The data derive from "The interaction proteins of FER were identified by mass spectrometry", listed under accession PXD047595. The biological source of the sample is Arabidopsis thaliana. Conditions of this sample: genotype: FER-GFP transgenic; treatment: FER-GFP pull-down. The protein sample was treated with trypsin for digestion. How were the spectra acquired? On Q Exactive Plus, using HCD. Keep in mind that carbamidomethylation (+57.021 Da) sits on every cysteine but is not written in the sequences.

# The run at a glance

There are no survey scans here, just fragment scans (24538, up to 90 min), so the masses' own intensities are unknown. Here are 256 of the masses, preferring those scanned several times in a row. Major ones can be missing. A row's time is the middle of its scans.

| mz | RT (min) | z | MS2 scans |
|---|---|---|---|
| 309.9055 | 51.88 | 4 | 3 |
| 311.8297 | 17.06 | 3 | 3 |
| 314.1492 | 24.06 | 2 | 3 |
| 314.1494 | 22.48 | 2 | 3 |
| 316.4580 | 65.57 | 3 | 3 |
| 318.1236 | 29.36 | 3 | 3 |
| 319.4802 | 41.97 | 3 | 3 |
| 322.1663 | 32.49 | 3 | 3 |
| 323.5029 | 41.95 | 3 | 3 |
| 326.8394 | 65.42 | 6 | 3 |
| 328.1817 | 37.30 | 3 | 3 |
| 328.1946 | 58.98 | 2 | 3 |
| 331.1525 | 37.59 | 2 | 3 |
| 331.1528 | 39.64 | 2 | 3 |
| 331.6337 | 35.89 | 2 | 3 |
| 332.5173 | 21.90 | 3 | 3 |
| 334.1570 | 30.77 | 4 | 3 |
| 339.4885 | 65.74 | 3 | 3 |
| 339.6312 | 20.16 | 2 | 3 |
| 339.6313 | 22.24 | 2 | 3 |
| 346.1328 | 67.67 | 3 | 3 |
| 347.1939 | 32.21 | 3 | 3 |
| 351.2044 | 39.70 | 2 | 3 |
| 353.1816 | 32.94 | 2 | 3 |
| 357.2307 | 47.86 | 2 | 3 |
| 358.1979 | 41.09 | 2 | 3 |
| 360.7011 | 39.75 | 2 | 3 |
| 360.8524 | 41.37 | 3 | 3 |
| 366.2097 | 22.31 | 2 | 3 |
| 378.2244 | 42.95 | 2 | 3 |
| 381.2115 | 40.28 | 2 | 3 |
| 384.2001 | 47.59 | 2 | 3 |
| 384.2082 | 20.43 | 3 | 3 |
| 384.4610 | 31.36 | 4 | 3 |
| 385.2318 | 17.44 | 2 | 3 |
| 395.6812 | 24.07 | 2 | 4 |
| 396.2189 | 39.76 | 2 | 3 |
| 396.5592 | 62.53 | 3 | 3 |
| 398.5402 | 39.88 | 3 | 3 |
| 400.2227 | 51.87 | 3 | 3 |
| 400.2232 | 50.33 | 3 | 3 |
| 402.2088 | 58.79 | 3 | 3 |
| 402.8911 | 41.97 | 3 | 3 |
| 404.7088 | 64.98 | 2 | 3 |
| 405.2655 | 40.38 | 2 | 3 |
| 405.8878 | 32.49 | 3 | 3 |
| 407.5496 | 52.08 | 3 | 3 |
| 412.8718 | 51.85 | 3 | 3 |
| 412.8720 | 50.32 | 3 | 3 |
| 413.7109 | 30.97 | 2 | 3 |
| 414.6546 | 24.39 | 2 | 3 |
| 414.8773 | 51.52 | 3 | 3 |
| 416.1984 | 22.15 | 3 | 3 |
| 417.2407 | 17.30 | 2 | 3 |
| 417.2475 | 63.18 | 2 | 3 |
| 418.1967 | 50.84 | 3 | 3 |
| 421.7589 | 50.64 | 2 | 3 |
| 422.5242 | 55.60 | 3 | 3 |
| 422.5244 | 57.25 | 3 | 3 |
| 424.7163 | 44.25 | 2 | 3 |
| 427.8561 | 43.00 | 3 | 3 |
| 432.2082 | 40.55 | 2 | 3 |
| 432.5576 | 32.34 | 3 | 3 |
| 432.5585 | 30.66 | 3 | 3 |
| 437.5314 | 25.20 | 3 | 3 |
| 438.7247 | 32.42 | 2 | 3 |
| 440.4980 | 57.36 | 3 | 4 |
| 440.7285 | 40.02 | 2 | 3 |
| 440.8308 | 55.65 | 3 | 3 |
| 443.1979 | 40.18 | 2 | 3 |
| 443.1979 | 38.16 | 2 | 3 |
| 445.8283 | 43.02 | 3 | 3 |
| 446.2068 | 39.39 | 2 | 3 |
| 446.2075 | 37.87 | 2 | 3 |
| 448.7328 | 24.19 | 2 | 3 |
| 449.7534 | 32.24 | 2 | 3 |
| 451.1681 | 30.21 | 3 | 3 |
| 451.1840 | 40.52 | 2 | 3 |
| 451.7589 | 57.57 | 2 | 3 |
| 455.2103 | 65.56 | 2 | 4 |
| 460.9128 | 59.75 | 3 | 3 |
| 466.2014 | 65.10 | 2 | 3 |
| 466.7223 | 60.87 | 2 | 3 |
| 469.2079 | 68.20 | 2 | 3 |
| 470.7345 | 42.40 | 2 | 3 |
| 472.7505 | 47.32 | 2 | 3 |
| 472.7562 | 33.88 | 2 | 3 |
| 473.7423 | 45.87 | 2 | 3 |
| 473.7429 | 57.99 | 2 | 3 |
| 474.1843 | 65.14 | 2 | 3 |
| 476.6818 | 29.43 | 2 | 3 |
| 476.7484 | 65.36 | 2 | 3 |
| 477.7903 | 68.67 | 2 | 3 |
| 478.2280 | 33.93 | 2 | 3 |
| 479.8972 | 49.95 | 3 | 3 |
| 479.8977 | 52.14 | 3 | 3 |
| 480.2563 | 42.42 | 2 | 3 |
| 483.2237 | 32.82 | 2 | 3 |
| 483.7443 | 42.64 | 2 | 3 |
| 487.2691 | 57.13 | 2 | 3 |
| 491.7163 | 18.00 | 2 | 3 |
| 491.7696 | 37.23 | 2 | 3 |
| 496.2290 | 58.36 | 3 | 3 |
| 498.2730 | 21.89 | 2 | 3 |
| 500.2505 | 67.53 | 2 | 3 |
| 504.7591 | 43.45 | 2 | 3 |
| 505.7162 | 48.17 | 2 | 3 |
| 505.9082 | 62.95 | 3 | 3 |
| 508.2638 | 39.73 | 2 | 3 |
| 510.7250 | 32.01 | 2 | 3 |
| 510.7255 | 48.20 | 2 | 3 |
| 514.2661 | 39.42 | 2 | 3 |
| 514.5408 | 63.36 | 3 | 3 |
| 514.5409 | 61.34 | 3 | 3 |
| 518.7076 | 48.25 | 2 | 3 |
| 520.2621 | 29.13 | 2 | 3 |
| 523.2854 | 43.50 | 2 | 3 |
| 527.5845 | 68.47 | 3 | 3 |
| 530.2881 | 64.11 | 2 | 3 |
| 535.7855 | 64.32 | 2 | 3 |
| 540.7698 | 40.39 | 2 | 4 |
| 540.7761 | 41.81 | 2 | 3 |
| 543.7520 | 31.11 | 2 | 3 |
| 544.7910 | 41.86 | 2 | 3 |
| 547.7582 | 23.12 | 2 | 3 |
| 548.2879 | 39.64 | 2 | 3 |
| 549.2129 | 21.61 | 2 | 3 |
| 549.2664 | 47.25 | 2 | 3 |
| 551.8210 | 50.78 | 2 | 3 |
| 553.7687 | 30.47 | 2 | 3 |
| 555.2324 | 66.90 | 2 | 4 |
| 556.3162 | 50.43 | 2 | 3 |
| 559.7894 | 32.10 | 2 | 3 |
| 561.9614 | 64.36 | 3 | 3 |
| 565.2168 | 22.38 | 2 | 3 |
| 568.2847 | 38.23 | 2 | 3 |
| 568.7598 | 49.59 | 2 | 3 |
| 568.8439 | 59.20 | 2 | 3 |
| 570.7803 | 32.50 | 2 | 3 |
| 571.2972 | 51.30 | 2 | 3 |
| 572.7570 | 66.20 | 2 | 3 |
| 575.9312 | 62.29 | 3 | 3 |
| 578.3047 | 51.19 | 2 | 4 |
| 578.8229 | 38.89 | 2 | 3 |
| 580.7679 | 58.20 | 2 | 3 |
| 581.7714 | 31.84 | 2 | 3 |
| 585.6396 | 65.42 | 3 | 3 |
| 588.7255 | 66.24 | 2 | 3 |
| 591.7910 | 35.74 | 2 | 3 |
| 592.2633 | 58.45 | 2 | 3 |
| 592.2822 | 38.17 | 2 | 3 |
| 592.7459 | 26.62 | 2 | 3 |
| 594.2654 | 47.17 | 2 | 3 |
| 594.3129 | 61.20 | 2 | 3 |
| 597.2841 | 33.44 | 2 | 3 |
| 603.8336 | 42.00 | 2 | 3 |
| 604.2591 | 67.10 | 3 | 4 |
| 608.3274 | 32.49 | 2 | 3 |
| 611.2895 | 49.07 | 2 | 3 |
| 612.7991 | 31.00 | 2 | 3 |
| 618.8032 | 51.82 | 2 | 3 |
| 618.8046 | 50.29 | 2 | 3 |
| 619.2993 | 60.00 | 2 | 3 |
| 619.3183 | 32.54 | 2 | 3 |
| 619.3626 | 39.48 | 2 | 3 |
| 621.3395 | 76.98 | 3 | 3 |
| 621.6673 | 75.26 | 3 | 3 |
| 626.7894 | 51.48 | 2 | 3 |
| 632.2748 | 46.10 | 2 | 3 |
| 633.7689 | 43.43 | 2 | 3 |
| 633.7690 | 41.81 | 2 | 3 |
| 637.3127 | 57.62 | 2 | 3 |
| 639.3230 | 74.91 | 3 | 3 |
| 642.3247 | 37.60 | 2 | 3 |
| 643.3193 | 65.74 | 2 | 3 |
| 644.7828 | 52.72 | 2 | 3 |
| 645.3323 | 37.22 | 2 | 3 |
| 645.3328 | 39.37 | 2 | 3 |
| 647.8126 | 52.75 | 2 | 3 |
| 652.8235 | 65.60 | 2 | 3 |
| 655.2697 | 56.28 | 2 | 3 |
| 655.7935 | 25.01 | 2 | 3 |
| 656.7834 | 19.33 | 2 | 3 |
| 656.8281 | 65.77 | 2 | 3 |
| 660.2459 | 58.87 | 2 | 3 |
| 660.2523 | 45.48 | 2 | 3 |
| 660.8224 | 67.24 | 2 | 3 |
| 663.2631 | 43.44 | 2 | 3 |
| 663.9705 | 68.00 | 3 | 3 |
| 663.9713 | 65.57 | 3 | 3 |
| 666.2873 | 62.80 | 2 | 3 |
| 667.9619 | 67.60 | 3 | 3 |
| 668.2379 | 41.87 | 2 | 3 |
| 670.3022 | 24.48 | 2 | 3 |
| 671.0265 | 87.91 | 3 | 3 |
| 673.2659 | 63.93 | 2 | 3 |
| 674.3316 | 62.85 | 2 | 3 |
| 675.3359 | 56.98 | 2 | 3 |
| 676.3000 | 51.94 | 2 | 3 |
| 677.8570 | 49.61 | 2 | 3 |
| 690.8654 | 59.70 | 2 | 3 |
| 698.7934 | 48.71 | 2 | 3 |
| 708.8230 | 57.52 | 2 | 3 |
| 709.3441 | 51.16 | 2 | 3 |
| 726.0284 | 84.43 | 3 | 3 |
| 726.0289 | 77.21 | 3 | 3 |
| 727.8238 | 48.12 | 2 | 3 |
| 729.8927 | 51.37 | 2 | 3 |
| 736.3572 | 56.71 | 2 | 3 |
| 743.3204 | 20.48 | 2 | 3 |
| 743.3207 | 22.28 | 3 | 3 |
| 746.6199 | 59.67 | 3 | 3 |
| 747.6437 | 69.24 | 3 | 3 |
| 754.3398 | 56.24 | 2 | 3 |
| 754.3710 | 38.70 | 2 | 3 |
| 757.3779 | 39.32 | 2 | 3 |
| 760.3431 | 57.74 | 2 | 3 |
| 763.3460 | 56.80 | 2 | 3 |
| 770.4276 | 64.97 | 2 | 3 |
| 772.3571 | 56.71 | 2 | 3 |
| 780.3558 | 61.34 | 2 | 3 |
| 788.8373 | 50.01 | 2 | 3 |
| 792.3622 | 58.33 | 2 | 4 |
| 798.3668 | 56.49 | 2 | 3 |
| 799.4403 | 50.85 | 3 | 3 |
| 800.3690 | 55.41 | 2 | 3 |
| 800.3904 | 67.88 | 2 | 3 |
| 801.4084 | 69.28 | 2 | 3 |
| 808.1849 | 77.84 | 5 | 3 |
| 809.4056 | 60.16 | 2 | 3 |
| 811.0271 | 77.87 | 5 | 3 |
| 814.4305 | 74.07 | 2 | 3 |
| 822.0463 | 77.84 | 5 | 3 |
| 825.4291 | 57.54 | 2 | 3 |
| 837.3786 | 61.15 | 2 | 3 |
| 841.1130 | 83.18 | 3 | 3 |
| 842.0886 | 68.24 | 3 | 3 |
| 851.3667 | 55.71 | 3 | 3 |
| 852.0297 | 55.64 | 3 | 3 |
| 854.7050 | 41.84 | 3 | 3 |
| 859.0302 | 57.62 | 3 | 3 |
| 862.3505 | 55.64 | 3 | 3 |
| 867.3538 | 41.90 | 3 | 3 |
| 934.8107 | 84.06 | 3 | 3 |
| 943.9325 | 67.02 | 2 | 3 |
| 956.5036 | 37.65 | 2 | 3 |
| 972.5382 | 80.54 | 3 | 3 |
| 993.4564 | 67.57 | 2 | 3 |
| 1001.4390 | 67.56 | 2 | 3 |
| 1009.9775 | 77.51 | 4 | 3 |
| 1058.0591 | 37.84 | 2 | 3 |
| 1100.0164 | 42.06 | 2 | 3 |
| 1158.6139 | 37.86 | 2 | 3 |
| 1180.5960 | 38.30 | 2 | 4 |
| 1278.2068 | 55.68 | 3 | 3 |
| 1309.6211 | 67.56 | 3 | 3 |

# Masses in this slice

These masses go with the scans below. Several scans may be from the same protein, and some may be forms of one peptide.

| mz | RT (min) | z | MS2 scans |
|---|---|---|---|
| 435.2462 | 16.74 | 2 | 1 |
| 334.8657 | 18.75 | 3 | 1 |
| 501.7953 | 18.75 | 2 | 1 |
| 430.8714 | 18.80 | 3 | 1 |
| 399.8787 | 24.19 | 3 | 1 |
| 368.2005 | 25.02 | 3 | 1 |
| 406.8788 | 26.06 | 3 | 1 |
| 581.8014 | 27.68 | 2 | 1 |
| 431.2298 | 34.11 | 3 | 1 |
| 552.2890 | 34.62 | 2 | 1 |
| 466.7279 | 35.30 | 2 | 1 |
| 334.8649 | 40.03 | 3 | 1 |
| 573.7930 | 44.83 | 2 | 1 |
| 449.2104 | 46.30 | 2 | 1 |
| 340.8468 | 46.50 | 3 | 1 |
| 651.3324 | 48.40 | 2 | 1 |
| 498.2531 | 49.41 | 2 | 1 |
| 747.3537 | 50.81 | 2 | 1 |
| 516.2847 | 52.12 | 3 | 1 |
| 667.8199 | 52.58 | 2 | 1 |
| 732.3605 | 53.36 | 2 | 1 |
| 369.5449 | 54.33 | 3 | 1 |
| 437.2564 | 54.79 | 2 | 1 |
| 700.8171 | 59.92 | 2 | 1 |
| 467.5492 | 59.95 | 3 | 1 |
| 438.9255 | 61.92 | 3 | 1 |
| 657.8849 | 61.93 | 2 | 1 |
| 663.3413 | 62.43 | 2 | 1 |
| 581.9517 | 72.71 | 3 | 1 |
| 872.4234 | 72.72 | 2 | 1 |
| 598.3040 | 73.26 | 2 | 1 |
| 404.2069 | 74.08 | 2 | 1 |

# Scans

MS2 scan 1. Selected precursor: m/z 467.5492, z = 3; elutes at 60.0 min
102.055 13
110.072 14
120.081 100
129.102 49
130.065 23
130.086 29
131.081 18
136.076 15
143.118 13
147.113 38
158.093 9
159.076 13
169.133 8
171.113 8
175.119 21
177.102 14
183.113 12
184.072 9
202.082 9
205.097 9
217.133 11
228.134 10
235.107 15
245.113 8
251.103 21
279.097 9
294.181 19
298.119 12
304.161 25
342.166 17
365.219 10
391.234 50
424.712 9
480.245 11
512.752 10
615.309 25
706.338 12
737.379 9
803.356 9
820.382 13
Ranked matches:
- NDFSAEEKDAFK [99%]
From: ER membrane protein complex subunit 10 (At1g65270, A0A654EWV8)
Fragment ions: 102.055 imm. E, 120.081 imm. F, 129.102 y1-H2O, 130.086 y1-NH3, 147.113 y1, 183.113 y3²⁺, 202.082 a2, 294.181 y2, 365.219 y3, 424.712 y7-H2O²⁺, 480.245 y4, 512.752 y9²⁺, 737.379 y6

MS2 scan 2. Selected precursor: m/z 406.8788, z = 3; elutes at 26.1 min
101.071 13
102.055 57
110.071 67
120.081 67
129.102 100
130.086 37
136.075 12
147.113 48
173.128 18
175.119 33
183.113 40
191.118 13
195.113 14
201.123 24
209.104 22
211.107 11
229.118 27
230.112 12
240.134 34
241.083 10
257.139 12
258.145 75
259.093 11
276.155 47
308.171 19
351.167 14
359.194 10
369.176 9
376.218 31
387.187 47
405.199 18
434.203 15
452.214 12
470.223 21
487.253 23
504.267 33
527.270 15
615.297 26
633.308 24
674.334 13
Ranked matches:
- KETQVEVEEK [99%]
From: AT4g32260/F10M6_100 (PDE334, Q42139)
Fragment ions: 101.071 imm. Q, 102.055 imm. E, 129.102 y1-H2O, 130.086 y1-NH3, 147.113 y1, 240.134 b2-H2O, 258.145 b2, 276.155 y2, 359.194 b3, 387.187 y3-H2O, 405.199 y3, 470.223 b4-NH3, 487.253 b4, 504.267 y4, 615.297 y5-H2O, 633.308 y5

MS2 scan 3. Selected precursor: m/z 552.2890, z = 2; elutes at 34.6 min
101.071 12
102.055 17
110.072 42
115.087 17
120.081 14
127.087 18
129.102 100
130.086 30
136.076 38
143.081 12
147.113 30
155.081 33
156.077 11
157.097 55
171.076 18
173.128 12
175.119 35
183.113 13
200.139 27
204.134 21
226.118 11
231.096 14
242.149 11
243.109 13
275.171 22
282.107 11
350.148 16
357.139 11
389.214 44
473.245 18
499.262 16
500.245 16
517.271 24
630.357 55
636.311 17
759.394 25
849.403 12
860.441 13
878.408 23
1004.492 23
Ranked matches:
- VGSTELQNAGK [99%]
From: Rhodanese-like domain-containing protein 9, chloroplastic (STR9, O48529)
Fragment ions: 101.071 imm. Q, 102.055 imm. E, 129.102 a2, 130.086 y1-NH3, 147.113 y1, 157.097 b2, 204.134 y2, 226.118 b3-H2O, 231.096 internal TE, 242.149 internal LQ, 243.109 internal QN, 275.171 y3, 389.214 y4, 500.245 y5-NH3, 517.271 y5, 630.357 y6, 759.394 y7, 860.441 y8, 1004.492 y10

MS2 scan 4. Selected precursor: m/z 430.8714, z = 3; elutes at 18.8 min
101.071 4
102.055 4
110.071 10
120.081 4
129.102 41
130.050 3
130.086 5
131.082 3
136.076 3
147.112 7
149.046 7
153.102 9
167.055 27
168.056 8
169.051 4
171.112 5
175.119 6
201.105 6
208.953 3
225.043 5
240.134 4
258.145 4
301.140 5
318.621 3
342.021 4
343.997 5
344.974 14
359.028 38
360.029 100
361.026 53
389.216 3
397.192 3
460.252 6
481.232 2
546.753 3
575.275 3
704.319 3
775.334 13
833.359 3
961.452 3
Ranked matches:
- TPMKEEDANQK [90%]
From: Ubiquinol oxidase 1a, mitochondrial (AOX1A, Q39219)
Fragment ions: 101.071 imm. Q, 102.055 imm. E, 129.102 y1-H2O, 130.086 y1-NH3, 147.112 y1, 171.112 a2, 258.145 y2-NH3, 389.216 y3, 460.252 y4, 481.232 y8²⁺, 546.753 y9²⁺, 575.275 y5, 704.319 y6, 833.359 y7, 961.452 y8

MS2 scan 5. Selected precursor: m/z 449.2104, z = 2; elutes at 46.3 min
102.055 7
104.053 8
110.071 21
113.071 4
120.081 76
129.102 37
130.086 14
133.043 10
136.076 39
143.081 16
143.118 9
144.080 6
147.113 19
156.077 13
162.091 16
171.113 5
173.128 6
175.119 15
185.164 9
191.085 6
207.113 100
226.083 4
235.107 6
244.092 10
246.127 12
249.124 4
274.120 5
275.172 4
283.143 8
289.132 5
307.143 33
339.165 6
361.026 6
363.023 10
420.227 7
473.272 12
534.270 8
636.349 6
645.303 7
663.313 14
Ranked matches:
- SFENLCK [98%]
From: Heat shock protein 90-1 (HSP90-1, P27323)
Fragment ions: 102.055 imm. E, 120.081 imm. F, 129.102 y1-H2O, 130.086 y1-NH3, 133.043 imm. C(cam), 147.113 y1, 207.113 a2, 226.083 internal EN-H2O, 235.107 b2, 244.092 internal EN, 246.127 internal LC-CO, 274.120 internal LC, 289.132 y2-H2O, 307.143 y2, 420.227 y3, 534.270 y4, 645.303 y5-H2O, 663.313 y5

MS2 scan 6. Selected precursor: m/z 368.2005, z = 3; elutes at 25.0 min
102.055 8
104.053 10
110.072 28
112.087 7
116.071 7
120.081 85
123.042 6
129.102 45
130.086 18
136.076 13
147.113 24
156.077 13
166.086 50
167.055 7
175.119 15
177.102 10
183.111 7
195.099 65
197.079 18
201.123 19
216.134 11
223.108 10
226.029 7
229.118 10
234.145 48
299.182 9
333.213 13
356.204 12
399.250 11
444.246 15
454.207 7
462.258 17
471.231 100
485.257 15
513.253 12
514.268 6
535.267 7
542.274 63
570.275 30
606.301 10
Ranked matches:
- RAAGDAVEVSK [99%]
From: Mitochondrial import receptor subunit TOM9-2 (TOM9-2, Q9FNC9)
Fragment ions: 102.055 imm. E, 112.087 imm. R-NH3, 129.102 y1-H2O, 130.086 y1-NH3, 147.113 y1, 216.134 y2-H2O, 234.145 y2, 299.182 b3, 333.213 y3, 356.204 b4, 444.246 y4-H2O, 454.207 b5-NH3, 462.258 y4, 471.231 b5, 542.274 b6

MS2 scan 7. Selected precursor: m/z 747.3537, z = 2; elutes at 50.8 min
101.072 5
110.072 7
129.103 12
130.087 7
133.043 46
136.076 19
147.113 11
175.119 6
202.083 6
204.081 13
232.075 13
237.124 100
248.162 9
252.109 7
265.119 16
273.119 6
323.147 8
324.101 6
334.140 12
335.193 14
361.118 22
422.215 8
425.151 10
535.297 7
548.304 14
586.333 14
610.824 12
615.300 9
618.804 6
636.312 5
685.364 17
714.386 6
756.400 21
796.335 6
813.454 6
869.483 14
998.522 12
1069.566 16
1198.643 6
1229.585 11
Ranked matches:
- TYCAEIAHNVSTK [99%]
From: Large ribosomal subunit protein eL32z (RPL32A, P49211)
Fragment ions: 110.072 imm. H, 129.103 y1-H2O, 130.087 y1-NH3, 133.043 imm. C(cam), 136.076 imm. Y, 147.113 y1, 204.081 internal CA-CO, 232.075 internal CA, 237.124 a2, 248.162 y2, 252.109 internal HN, 265.119 b2, 323.147 internal AHN, 324.101 internal YC, 335.193 y3, 361.118 internal CAE, 422.215 internal AHNV, 425.151 b3, 548.304 y5, 615.300 y11²⁺, 685.364 y6, 756.400 y7, 869.483 y8, 998.522 y9, 1069.566 y10, 1229.585 y11

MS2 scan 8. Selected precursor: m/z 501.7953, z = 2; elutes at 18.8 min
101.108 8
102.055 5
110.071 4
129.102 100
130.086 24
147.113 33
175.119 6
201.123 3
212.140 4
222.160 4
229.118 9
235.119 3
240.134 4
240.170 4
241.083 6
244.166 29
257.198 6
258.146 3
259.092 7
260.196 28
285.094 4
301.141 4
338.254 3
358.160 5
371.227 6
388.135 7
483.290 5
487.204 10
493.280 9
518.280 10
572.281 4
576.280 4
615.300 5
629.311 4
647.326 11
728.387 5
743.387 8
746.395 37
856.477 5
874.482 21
Ranked matches:
- KKVEEELK [99%]
From: AT4g32260/F10M6_100 (PDE334, Q42139)
Fragment ions: 101.108 a1, 102.055 imm. E, 129.102 y1-H2O, 130.086 y1-NH3, 147.113 y1, 201.123 internal VE-CO, 229.118 internal VE, 240.170 b2-NH3, 241.083 internal EE-H2O, 257.198 b2, 259.092 internal EE, 260.196 y2, 338.254 b3-H2O, 358.160 internal VEE, 371.227 y3-H2O, 388.135 internal EEE, 487.204 internal VEEE, 493.280 parent-NH3²⁺, 518.280 y4, 629.311 y5-H2O, 647.326 y5, 728.387 y6-H2O, 743.387 b6, 746.395 y6, 856.477 b7, 874.482 y7

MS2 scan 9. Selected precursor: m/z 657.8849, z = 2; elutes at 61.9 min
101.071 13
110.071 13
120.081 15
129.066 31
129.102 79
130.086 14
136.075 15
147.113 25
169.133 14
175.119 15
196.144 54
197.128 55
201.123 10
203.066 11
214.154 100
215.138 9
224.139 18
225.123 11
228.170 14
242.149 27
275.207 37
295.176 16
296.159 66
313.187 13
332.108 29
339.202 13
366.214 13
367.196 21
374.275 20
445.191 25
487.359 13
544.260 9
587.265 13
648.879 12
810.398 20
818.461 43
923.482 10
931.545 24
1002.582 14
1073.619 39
Ranked matches:
- QIAALSEDIVKK [99%]
From: AT4g32260/F10M6_100 (PDE334, Q42139)
Fragment ions: 101.071 a1, 129.102 y1-H2O, 130.086 y1-NH3, 147.113 y1, 201.123 internal LS, 214.154 a2, 224.139 b2-H2O, 225.123 b2-NH3, 228.170 internal VK, 242.149 b2, 275.207 y2, 295.176 b3-H2O, 296.159 b3-NH3, 313.187 b3, 332.108 internal SED, 366.214 y6²⁺, 367.196 b4-NH3, 374.275 y3, 445.191 internal LSED, 487.359 y4, 648.879 parent-H2O²⁺, 810.398 b8-H2O, 818.461 y7, 923.482 b9-H2O, 931.545 y8, 1002.582 y9, 1073.619 y10

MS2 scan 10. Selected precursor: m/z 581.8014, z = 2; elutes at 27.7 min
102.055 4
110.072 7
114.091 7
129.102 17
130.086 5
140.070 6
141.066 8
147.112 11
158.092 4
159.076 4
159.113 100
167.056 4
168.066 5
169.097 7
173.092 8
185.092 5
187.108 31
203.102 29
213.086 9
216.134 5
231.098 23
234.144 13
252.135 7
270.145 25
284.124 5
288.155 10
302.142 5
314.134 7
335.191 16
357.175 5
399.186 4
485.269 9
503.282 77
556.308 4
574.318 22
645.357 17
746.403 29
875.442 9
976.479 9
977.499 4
Ranked matches:
- SVTETAAPATSK [99%]
From: Protein TIC 62, chloroplastic (TIC62, Q8H0U5)
Fragment ions: 102.055 imm. E, 129.102 y1-H2O, 130.086 y1-NH3, 147.112 y1, 159.113 a2, 169.097 b2-H2O, 173.092 internal TA, 187.108 b2, 203.102 internal TE-CO, 213.086 internal TE-H2O, 216.134 y2-H2O, 231.098 internal TE, 234.144 y2, 270.145 b3-H2O, 288.155 b3, 335.191 y3, 357.175 internal PATS, 399.186 b4-H2O, 485.269 y5-H2O, 503.282 y5, 556.308 y6-H2O, 574.318 y6, 645.357 y7, 746.403 y8, 875.442 y9, 976.479 y10

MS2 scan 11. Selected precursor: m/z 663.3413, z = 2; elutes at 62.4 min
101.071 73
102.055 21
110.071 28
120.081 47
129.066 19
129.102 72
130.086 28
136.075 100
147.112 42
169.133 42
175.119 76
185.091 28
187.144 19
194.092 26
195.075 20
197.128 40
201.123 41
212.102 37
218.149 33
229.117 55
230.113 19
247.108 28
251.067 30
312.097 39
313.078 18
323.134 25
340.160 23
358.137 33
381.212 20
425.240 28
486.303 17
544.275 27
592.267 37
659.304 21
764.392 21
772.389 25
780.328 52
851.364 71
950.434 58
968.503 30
Ranked matches:
- QTQPVIDYYAK [99%]
From: Adenylate kinase 4 (ADK1, O82514) (or a close relative)
Fragment ions: 101.071 a1, 129.102 y1-H2O, 130.086 y1-NH3, 136.075 imm. Y, 147.112 y1, 201.123 y2-NH3, 212.102 b2-H2O, 218.149 y2, 230.113 b2, 340.160 b3-H2O, 381.212 y3, 425.240 internal PVID, 544.275 y4, 659.304 y5, 764.392 b7-H2O, 772.389 y6, 968.503 y8

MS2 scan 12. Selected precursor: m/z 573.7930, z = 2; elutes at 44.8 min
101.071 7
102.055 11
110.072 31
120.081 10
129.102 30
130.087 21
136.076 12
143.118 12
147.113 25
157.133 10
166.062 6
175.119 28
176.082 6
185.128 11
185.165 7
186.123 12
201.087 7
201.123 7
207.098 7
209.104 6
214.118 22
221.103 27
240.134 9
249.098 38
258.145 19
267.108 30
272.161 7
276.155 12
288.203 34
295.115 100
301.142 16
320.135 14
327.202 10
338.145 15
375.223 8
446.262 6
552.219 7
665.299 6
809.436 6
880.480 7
Ranked matches:
- EHAYSLAVEK [99%]
From: NADH dehydrogenase [ubiquinone] iron-sulfur protein 2 (NAD7, P93306)
Fragment ions: 102.055 a1, 110.072 imm. H, 129.102 y1-H2O, 130.087 y1-NH3, 136.076 imm. Y, 147.113 y1, 249.098 b2-H2O, 258.145 y2-H2O, 267.108 b2, 272.161 internal SLA, 276.155 y2, 320.135 b3-H2O, 338.145 b3, 375.223 y3, 446.262 y4, 809.436 y7, 880.480 y8

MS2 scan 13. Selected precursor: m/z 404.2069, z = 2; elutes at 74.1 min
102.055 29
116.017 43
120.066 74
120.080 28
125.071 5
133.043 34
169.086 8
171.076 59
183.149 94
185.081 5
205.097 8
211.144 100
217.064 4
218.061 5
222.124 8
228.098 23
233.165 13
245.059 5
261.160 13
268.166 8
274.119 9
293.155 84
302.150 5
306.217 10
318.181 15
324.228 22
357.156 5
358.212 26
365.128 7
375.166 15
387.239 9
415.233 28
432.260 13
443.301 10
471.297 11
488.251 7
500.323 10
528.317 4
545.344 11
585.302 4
Ranked matches:
- LPLFGCT [95%]
From: Ribulose bisphosphate carboxylase small subunit 1A, chloroplastic (RBCS-1A, P10795) (or a close relative)
Fragment ions: 102.055 y1-H2O, 120.066 y1, 120.080 imm. F, 133.043 imm. C(cam), 183.149 a2, 205.097 internal FG, 211.144 b2, 218.061 internal GC, 233.165 internal LF-CO, 261.160 internal LF, 306.217 b3-H2O, 318.181 internal LFG, 324.228 b3, 358.212 internal PLF, 365.128 internal FGC, 415.233 internal PLFG, 443.301 a4, 471.297 b4, 500.323 a5, 528.317 b5

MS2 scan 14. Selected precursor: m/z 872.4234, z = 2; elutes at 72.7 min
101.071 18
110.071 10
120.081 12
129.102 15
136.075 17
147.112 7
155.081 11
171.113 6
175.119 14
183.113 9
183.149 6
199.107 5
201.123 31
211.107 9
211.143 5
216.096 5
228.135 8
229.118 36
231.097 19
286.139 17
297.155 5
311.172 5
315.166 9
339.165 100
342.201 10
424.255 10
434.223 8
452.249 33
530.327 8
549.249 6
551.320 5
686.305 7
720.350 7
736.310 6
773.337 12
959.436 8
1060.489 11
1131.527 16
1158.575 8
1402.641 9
Ranked matches:
- DLIGDVATSVSHDGTEK [99%]
From: AT4g00300 protein (A_IG005I10.16, O23072)
Fragment ions: 110.071 imm. H, 129.102 y1-H2O, 147.112 y1, 201.123 a2, 211.107 b2-H2O, 229.118 b2, 286.139 internal IGD, 342.201 b3, 434.223 y4, 549.249 y5, 686.305 y6, 773.337 y7, 959.436 y9, 1060.489 y10, 1131.527 y11, 1402.641 y14

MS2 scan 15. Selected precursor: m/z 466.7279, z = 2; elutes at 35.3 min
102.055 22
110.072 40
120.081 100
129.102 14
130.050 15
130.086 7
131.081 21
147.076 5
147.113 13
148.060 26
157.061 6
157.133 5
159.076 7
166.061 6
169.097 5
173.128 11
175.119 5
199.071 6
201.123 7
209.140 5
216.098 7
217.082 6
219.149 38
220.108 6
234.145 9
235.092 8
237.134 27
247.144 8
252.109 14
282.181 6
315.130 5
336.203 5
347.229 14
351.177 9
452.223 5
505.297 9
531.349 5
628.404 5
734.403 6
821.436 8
Ranked matches:
- FVVHNTSE [40%]
- another sequence or form [60%]
From: Large ribosomal subunit protein eL32z (RPL32A, P49211), if the peptide is right
Fragment ions: 102.055 imm. E, 110.072 imm. H, 120.081 imm. F, 130.050 y1-H2O, 148.060 y1, 209.140 internal VH-CO, 216.098 internal NT, 217.082 y2-H2O, 219.149 a2, 235.092 y2, 237.134 internal VH, 247.144 b2, 252.109 internal HN, 336.203 internal VVH, 351.177 internal VHN, 452.223 internal VHNT

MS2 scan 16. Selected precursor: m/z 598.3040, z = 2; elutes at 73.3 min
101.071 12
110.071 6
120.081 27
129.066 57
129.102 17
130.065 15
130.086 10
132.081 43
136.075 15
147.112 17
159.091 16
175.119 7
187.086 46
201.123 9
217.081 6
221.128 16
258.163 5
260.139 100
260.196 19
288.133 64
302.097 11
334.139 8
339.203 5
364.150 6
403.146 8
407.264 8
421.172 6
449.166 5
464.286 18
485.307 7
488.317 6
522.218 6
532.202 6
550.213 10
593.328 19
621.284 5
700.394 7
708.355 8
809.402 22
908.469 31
Ranked matches:
- TWVTDEGFLK [99%]
From: AT4g00300 protein (A_IG005I10.16, O23072)
Fragment ions: 120.081 imm. F, 129.102 y1-H2O, 130.086 y1-NH3, 147.112 y1, 159.091 imm. W, 201.123 internal VT, 217.081 internal TD, 260.139 a2, 260.196 y2, 288.133 b2, 302.097 internal DEG, 334.139 internal EGF, 403.146 internal TDEG, 407.264 y3, 449.166 internal DEGF, 464.286 y4, 593.328 y5, 708.355 y6, 809.402 y7, 908.469 y8

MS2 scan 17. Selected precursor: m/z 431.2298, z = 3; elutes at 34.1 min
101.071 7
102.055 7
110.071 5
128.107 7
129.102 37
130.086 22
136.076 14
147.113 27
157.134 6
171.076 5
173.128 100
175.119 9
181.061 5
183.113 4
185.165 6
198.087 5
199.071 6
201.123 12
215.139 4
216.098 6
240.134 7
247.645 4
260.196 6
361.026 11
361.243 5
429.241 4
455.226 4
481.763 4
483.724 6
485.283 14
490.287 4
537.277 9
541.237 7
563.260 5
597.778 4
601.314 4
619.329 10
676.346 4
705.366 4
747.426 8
Ranked matches:
- SLESQKEETIK [99%]
From: AT4g32260/F10M6_100 (PDE334, Q42139)
Fragment ions: 101.071 imm. Q, 102.055 imm. E, 129.102 y1-H2O, 130.086 y1-NH3, 147.113 y1, 173.128 a2, 183.113 b2-H2O, 198.087 internal SQ-H2O, 201.123 b2, 215.139 internal TI, 216.098 internal SQ, 260.196 y2, 361.243 y3, 429.241 y7-H2O²⁺, 481.763 y8²⁺, 490.287 y4, 537.277 y9-H2O²⁺, 601.314 y5-H2O, 619.329 y5, 747.426 y6

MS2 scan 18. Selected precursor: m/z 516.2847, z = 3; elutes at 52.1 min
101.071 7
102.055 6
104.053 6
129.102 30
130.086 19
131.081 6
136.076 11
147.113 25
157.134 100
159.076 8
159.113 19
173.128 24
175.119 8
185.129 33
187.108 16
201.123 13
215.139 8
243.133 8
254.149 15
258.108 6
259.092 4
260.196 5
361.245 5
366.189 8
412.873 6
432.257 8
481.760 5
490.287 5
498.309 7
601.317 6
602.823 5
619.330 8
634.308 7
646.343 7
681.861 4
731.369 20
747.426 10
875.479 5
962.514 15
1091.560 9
Against scan 17, this peptide measures about 255.16 Da heavier. Recurring here: that scan's y1, y2, y3, y4, y5, y6 and y8²⁺.
Ranked matches:
- ALASLESQKEETIK [99%]
From: AT4g32260/F10M6_100 (PDE334, Q42139)
Fragment ions: 101.071 imm. Q, 102.055 imm. E, 129.102 y1-H2O, 130.086 y1-NH3, 131.081 internal AS-CO, 147.113 y1, 157.134 a2, 159.076 internal AS, 173.128 internal SL-CO, 185.129 b2, 201.123 internal SL, 215.139 internal TI, 243.133 internal LE, 259.092 internal EE, 260.196 y2, 361.245 y3, 481.760 y8²⁺, 490.287 y4, 601.317 y5-H2O, 602.823 y10²⁺, 619.330 y5, 646.343 y11²⁺, 681.861 y12²⁺, 747.426 y6, 875.479 y7, 962.514 y8, 1091.560 y9

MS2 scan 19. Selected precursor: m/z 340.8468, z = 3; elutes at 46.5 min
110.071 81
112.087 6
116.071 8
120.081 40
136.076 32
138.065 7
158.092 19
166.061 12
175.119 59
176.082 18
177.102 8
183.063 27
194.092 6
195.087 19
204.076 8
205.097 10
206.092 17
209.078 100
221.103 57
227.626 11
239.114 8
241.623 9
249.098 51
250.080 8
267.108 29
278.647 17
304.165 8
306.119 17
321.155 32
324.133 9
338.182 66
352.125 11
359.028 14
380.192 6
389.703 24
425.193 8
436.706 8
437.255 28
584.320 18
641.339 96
Ranked matches:
- LEHGFVYR [99%]
From: Ribulose bisphosphate carboxylase small subunit 1A, chloroplastic (RBCS-1A, P10795) (or a close relative)
Fragment ions: 110.071 imm. H, 112.087 imm. R-NH3, 120.081 imm. F, 136.076 imm. Y, 158.092 y1-NH3, 175.119 y1, 177.102 internal GF-CO, 195.087 internal HG, 205.097 internal GF, 239.114 internal EH-CO, 249.098 internal EH-H2O, 267.108 internal EH, 304.165 internal GFV, 306.119 internal EHG-H2O, 321.155 y2-NH3, 324.133 internal EHG, 338.182 y2, 380.192 b3, 389.703 y6²⁺, 584.320 y4, 641.339 y5

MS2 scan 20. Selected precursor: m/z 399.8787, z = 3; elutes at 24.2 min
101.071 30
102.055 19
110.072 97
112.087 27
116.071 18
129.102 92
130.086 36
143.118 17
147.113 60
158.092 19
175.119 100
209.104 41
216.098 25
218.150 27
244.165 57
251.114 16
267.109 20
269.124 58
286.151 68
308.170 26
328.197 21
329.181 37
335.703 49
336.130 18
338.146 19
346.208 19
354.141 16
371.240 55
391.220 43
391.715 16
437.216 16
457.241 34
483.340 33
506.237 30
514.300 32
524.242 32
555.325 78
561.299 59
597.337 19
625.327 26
Ranked matches:
- VAHESISQQAK [99%]
From: hypothetical protein (AT9943_LOCUS22086, A0A5S9YDZ0)
Fragment ions: 101.071 imm. Q, 102.055 imm. E, 110.072 imm. H, 129.102 y1-H2O, 130.086 y1-NH3, 143.118 a2, 147.113 y1, 218.150 y2, 308.170 b3, 328.197 y3-H2O, 329.181 y3-NH3, 336.130 internal HES-H2O, 338.146 internal AHE, 346.208 y3, 354.141 internal HES, 437.216 b4, 457.241 y4-NH3, 506.237 b5-H2O, 524.242 b5, 561.299 y5

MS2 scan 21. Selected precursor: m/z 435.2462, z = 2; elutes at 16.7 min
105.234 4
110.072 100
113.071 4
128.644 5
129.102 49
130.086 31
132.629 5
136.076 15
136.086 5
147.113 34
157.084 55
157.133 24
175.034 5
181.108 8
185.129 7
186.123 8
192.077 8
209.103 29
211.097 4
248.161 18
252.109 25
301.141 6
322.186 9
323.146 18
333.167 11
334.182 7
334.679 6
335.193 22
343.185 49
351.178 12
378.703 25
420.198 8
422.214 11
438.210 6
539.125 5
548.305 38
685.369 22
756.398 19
Against scan 7, this peptide measures about 624.22 Da lighter. Shared peaks include scan 7's y1, y2, y3, y5, y6 and y7.
Ranked matches:
- IAHNVSTK [99%]
From: Large ribosomal subunit protein eL32z (RPL32A, P49211)
Fragment ions: 110.072 imm. H, 129.102 y1-H2O, 130.086 y1-NH3, 147.113 y1, 157.133 a2, 181.108 internal AH-CO, 185.129 b2, 209.103 internal AH, 248.161 y2, 252.109 internal HN, 322.186 b3, 323.146 internal AHN, 334.182 y6-H2O²⁺, 335.193 y3, 343.185 y6²⁺, 351.178 internal HNV, 378.703 y7²⁺, 422.214 internal AHNV, 438.210 internal HNVS, 548.305 y5, 685.369 y6, 756.398 y7

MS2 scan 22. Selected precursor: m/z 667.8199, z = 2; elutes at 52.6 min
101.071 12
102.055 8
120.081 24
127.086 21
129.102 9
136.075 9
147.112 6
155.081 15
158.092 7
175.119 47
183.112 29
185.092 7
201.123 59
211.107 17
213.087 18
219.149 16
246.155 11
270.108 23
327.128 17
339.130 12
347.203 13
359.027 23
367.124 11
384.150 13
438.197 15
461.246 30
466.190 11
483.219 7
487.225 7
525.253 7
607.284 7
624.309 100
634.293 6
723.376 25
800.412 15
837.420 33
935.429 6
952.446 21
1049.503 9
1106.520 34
Ranked matches:
- EVGPDNVYNTAR [99%]
From: AT4g00300 protein (A_IG005I10.16, O23072)
Fragment ions: 102.055 a1, 127.086 internal GP-CO, 136.075 imm. Y, 155.081 internal GP, 158.092 y1-NH3, 175.119 y1, 185.092 internal PD-CO, 201.123 a2, 211.107 b2-H2O, 213.087 internal PD, 246.155 y2, 270.108 internal GPD, 327.128 internal PDN, 347.203 y3, 384.150 internal GPDN, 461.246 y4, 525.253 y9²⁺, 607.284 y5-NH3, 624.309 y5, 723.376 y6, 837.420 y7, 935.429 y8-NH3, 952.446 y8, 1049.503 y9, 1106.520 y10

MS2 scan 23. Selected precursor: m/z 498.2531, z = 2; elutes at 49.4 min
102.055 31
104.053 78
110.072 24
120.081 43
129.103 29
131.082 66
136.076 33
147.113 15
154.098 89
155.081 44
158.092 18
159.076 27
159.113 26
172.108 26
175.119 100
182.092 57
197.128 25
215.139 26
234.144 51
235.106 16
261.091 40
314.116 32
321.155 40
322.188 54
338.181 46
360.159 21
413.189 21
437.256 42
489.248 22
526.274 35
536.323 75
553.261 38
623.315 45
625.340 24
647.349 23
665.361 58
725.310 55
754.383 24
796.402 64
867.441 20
Ranked matches:
- QAMEVVYR [99%]
From: AT4g00300 protein (A_IG005I10.16, O23072)
Fragment ions: 102.055 imm. E, 104.053 imm. M, 136.076 imm. Y, 158.092 y1-NH3, 172.108 a2, 175.119 y1, 182.092 b2-H2O, 261.091 internal ME, 314.116 b3-NH3, 321.155 y2-NH3, 338.181 y2, 360.159 internal MEV, 437.256 y3, 489.248 parent-H2O²⁺, 536.323 y4, 647.349 y5-H2O, 665.361 y5, 796.402 y6, 867.441 y7

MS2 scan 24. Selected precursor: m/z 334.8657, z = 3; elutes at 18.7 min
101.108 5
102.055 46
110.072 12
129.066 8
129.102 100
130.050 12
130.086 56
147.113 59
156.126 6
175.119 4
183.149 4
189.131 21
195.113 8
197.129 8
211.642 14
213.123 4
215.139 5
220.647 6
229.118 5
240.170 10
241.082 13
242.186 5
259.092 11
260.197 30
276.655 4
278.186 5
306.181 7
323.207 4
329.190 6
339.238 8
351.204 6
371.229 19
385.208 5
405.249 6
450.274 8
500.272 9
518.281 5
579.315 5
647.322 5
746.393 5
The same neutral mass as scan 8, at another charge and at about the same time. The peaks in common include scan 8's y1, y2, y4, y5 and y6.
Ranked matches:
- KKVEEELK [99%]
From: AT4g32260/F10M6_100 (PDE334, Q42139)
Fragment ions: 101.108 a1, 102.055 imm. E, 129.102 b2²⁺, 130.086 y1-NH3, 147.113 y1, 229.118 internal VE, 240.170 b2-NH3, 241.082 internal EE-H2O, 242.186 y2-H2O, 259.092 internal EE, 260.197 y2, 329.190 parent-NH3³⁺, 339.238 b3-NH3, 371.229 y3-H2O, 500.272 y4-H2O, 518.281 y4, 647.322 y5, 746.393 y6

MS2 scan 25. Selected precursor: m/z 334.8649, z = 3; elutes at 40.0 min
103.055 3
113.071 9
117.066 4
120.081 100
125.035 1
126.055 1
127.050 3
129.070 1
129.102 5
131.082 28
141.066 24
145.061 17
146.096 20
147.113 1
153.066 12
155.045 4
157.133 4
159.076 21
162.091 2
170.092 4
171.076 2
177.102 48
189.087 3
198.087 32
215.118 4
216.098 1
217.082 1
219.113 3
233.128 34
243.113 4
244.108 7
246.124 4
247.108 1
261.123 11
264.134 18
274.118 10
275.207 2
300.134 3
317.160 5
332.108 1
Ranked matches: no peptide assigned

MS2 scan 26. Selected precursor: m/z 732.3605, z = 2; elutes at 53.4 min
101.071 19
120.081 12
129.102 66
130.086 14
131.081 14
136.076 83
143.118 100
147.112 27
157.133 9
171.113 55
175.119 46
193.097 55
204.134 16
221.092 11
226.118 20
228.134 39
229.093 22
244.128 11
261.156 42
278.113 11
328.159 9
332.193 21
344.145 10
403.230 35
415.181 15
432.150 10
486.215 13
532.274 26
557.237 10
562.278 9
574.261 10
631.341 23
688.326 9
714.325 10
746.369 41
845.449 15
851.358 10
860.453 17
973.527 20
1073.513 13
Ranked matches:
- AVGYNNVDVEAANK [99%]
From: Glycerate dehydrogenase HPR, peroxisomal (HPR, Q9C9W5)
Fragment ions: 129.102 y1-H2O, 130.086 y1-NH3, 136.076 imm. Y, 143.118 a2, 147.112 y1, 171.113 b2, 193.097 internal GY-CO, 221.092 internal GY, 228.134 b3, 229.093 internal NN, 244.128 y2-NH3, 261.156 y2, 278.113 internal YN, 328.159 internal NNV, 332.193 y3, 344.145 internal DVE, 403.230 y4, 415.181 internal DVEA, 532.274 y5, 631.341 y6, 688.326 y13-NH3²⁺, 746.369 y7, 1073.513 y10

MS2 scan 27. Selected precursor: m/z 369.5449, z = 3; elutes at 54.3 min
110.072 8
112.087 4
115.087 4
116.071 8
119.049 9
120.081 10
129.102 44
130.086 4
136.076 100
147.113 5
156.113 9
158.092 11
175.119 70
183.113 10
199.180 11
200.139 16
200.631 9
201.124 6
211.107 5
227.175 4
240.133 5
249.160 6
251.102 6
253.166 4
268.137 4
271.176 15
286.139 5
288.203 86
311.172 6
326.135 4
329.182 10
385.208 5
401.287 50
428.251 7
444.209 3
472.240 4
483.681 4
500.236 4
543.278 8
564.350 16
Ranked matches:
- AKEVDYLLR [50%]
- AKEVDYLIR [50%]
I/L variants: identical fragment masses.
From: Ribulose bisphosphate carboxylase small subunit 1A, chloroplastic (RBCS-1A, P10795) (or a close relative)
Fragment ions (best match): 112.087 imm. R-NH3, 136.076 imm. Y, 158.092 y1-NH3, 175.119 y1, 183.113 b2-NH3, 199.180 internal LL-CO, 200.139 b2, 227.175 internal LL, 271.176 y2-NH3, 288.203 y2, 311.172 b3-H2O, 329.182 b3, 401.287 y3, 428.251 b4, 472.240 internal KEVD, 543.278 b5, 564.350 y4

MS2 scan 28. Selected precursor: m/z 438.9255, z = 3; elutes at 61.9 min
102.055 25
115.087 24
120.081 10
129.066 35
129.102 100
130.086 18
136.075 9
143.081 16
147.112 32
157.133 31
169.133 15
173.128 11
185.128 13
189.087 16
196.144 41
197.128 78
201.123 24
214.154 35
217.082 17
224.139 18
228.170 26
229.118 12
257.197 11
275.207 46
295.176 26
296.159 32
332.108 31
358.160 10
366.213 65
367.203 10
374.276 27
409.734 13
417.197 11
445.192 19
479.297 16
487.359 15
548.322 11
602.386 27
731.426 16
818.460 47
The same neutral mass as scan 9, at another charge and at about the same time. Recurring here: scan 9's y1, y2, y3, y4 and y7.
Ranked matches:
- QIAALSEDIVKK [99%]
From: AT4g32260/F10M6_100 (PDE334, Q42139)
Fragment ions: 102.055 imm. E, 115.087 internal AA-CO, 129.102 y1-H2O, 130.086 y1-NH3, 143.081 internal AA, 147.112 y1, 157.133 internal IA-CO, 173.128 internal LS-CO, 185.128 internal IA, 189.087 internal SE-CO, 201.123 internal LS, 214.154 a2, 217.082 internal SE, 224.139 b2-H2O, 228.170 internal VK, 229.118 internal DI, 257.197 y2-H2O, 275.207 y2, 295.176 b3-H2O, 296.159 b3-NH3, 332.108 internal SED, 358.160 internal EDI, 374.276 y3, 409.734 y7²⁺, 445.192 internal LSED, 479.297 b5-H2O, 487.359 y4, 602.386 y5, 731.426 y6, 818.460 y7

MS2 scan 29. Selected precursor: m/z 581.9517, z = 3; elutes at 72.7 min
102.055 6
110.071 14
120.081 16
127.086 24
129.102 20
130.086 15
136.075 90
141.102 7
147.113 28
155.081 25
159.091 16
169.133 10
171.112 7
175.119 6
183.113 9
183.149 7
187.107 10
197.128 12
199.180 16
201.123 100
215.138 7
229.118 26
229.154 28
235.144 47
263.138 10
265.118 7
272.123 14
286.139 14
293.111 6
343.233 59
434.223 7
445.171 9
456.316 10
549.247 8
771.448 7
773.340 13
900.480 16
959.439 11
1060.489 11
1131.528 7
The same neutral mass as scan 14, in a different charge state and at about the same time. The peaks in common include scan 14's b2, y1, y4, y5, y7, y9, y10 and y11.
Ranked matches:
- DLIGDVATSVSHDGTEK [99%]
From: AT4g00300 protein (A_IG005I10.16, O23072)
Fragment ions: 102.055 imm. E, 110.071 imm. H, 129.102 y1-H2O, 130.086 y1-NH3, 147.113 y1, 201.123 a2, 229.118 b2, 272.123 internal GDV, 286.139 internal IGD, 434.223 y4, 549.247 y5, 773.340 y7, 959.439 y9, 1060.489 y10, 1131.528 y11

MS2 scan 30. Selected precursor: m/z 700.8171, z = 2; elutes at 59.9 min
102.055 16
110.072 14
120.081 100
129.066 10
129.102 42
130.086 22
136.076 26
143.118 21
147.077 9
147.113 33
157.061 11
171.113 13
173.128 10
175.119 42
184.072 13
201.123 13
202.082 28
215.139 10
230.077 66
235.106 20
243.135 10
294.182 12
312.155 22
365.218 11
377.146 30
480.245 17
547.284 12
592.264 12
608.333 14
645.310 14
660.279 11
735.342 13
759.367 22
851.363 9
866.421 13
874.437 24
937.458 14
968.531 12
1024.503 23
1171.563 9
The same neutral mass as scan 1, in a different charge state and at about the same time. Recurring here: that scan's y1, y2, y3 and y4.
Ranked matches:
- NDFSAEEKDAFK [99%]
From: ER membrane protein complex subunit 10 (At1g65270, A0A654EWV8)
Fragment ions: 102.055 imm. E, 120.081 imm. F, 129.102 y1-H2O, 130.086 y1-NH3, 147.113 y1, 202.082 a2, 230.077 b2, 235.106 internal FS, 294.182 y2, 365.218 y3, 377.146 b3, 480.245 y4, 866.421 y7, 937.458 y8, 1024.503 y9, 1171.563 y10

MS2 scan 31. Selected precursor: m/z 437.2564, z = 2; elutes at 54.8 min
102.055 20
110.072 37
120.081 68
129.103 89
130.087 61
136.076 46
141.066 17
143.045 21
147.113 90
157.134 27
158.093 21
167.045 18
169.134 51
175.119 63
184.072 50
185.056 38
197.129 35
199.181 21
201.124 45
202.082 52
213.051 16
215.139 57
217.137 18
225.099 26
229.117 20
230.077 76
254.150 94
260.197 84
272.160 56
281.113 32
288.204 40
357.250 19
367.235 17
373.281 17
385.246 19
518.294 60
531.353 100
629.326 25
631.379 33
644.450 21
Ranked matches:
- NDIGTIIK [99%]
From: Rhodanese-like domain-containing protein 9, chloroplastic (STR9, O48529)
Fragment ions: 129.103 y1-H2O, 130.087 y1-NH3, 147.113 y1, 202.082 a2, 213.051 b2-NH3, 230.077 b2, 254.150 internal IGT-H2O, 260.197 y2, 272.160 internal IGT, 373.281 y3, 385.246 internal IGTI, 531.353 y5

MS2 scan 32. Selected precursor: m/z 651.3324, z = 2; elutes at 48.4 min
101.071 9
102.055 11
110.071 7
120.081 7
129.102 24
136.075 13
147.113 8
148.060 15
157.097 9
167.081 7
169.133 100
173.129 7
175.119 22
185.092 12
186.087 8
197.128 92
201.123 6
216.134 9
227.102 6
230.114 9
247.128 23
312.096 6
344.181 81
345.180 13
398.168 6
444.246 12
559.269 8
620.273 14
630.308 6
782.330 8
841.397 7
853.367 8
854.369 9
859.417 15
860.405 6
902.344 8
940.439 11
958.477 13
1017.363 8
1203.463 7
Ranked matches:
- SKEVDATQVPVE [99%]
From: Protein TIC 62, chloroplastic (TIC62, Q8H0U5)
Fragment ions: 101.071 imm. Q, 102.055 imm. E, 148.060 y1, 216.134 b2, 247.128 y2, 344.181 y3, 345.180 b3, 444.246 b4, 559.269 b5, 630.308 b6, 841.397 b8-H2O, 859.417 b8, 958.477 b9

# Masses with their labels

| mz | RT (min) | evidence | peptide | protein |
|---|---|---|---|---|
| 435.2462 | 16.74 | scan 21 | IAHNVSTK | RPL32A |
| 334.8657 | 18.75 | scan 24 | KKVEEELK | PDE334 |
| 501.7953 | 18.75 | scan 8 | KKVEEELK | PDE334 |
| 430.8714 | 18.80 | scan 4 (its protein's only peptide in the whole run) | TPMKEEDANQK | AOX1A (rests on one peptide) |
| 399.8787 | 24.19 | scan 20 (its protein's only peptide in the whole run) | VAHESISQQAK | hypothetical protein (A0A5S9YDZ0) (rests on one peptide) |
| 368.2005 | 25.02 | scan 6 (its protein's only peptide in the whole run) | RAAGDAVEVSK | TOM9-2 (rests on one peptide) |
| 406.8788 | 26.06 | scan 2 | KETQVEVEEK | PDE334 |
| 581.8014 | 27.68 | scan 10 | SVTETAAPATSK | TIC62 |
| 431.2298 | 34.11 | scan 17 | SLESQKEETIK | PDE334 |
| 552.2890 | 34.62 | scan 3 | VGSTELQNAGK | STR9 |
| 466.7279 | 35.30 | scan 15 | FVVHNTSE (only a guess) | RPL32A, if the peptide is right |
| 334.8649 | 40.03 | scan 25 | unknown | - |
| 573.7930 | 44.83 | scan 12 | EHAYSLAVEK | NAD7 |
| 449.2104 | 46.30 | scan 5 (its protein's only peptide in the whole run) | SFENLCK | HSP90-1 (rests on one peptide) |
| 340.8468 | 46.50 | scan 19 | LEHGFVYR | RBCS-1A (or a close relative) |
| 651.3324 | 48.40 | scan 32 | SKEVDATQVPVE | TIC62 |
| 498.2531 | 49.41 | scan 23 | QAMEVVYR | AT4g00300 protein (O23072) |
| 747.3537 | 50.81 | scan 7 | TYCAEIAHNVSTK | RPL32A |
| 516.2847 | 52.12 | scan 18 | ALASLESQKEETIK | PDE334 |
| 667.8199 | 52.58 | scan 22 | EVGPDNVYNTAR | AT4g00300 protein (O23072) |
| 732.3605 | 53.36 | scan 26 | AVGYNNVDVEAANK | HPR |
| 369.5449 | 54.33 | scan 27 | AKEVDYLLR (I or L uncertain) | RBCS-1A (or a close relative) |
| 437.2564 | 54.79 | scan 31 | NDIGTIIK | STR9 |
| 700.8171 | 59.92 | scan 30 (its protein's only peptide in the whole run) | NDFSAEEKDAFK | ER membrane protein complex subunit 10 (A0A654EWV8) (rests on one peptide) |
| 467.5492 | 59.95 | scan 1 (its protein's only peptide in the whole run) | NDFSAEEKDAFK | ER membrane protein complex subunit 10 (A0A654EWV8) (rests on one peptide) |
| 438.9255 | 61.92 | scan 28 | QIAALSEDIVKK | PDE334 |
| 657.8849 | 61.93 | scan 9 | QIAALSEDIVKK | PDE334 |
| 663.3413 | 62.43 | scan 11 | QTQPVIDYYAK | ADK1 (or a close relative) |
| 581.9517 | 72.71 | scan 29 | DLIGDVATSVSHDGTEK | AT4g00300 protein (O23072) |
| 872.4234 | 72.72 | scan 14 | DLIGDVATSVSHDGTEK | AT4g00300 protein (O23072) |
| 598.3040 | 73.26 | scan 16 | TWVTDEGFLK | AT4g00300 protein (O23072) |
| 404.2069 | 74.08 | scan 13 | LPLFGCT | RBCS-1A (or a close relative) |

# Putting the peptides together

- Scans 2, 8, 9, 17, 18, 24 and 28: 5 peptides of AT4g32260/F10M6_100 (PDE334, Q42139). These scans cover residues 162-171, 177-184, 186-199 and 204-215 of its 219 residues.
- Scans 3 and 31: 2 peptides of Rhodanese-like domain-containing protein 9, chloroplastic (STR9, O48529). These scans cover residues 97-104 and 184-194 of its 234 residues.
- Scans 7 and 21: 2 peptides of Large ribosomal subunit protein eL32z (RPL32A, P49211). These scans cover residues 92-104 of its 133 residues. Scan 15 may belong here too.
- Scans 10 and 32: 2 peptides of Protein TIC 62, chloroplastic (TIC62, Q8H0U5). These scans cover residues 405-416 and 518-529 of its 641 residues.
- Scans 13, 19 and 27: 3 peptides of Ribulose bisphosphate carboxylase small subunit 1A, chloroplastic (RBCS-1A, P10795). These scans cover residues 82-90, 101-108 and 127-133 of its 180 residues. Each could also come from a close relative.
- Scans 14, 16, 22, 23 and 29: 4 peptides of AT4g00300 protein (A_IG005I10.16, O23072). These scans cover residues 494-510, 517-524, 542-551 and 576-587 of its 785 residues.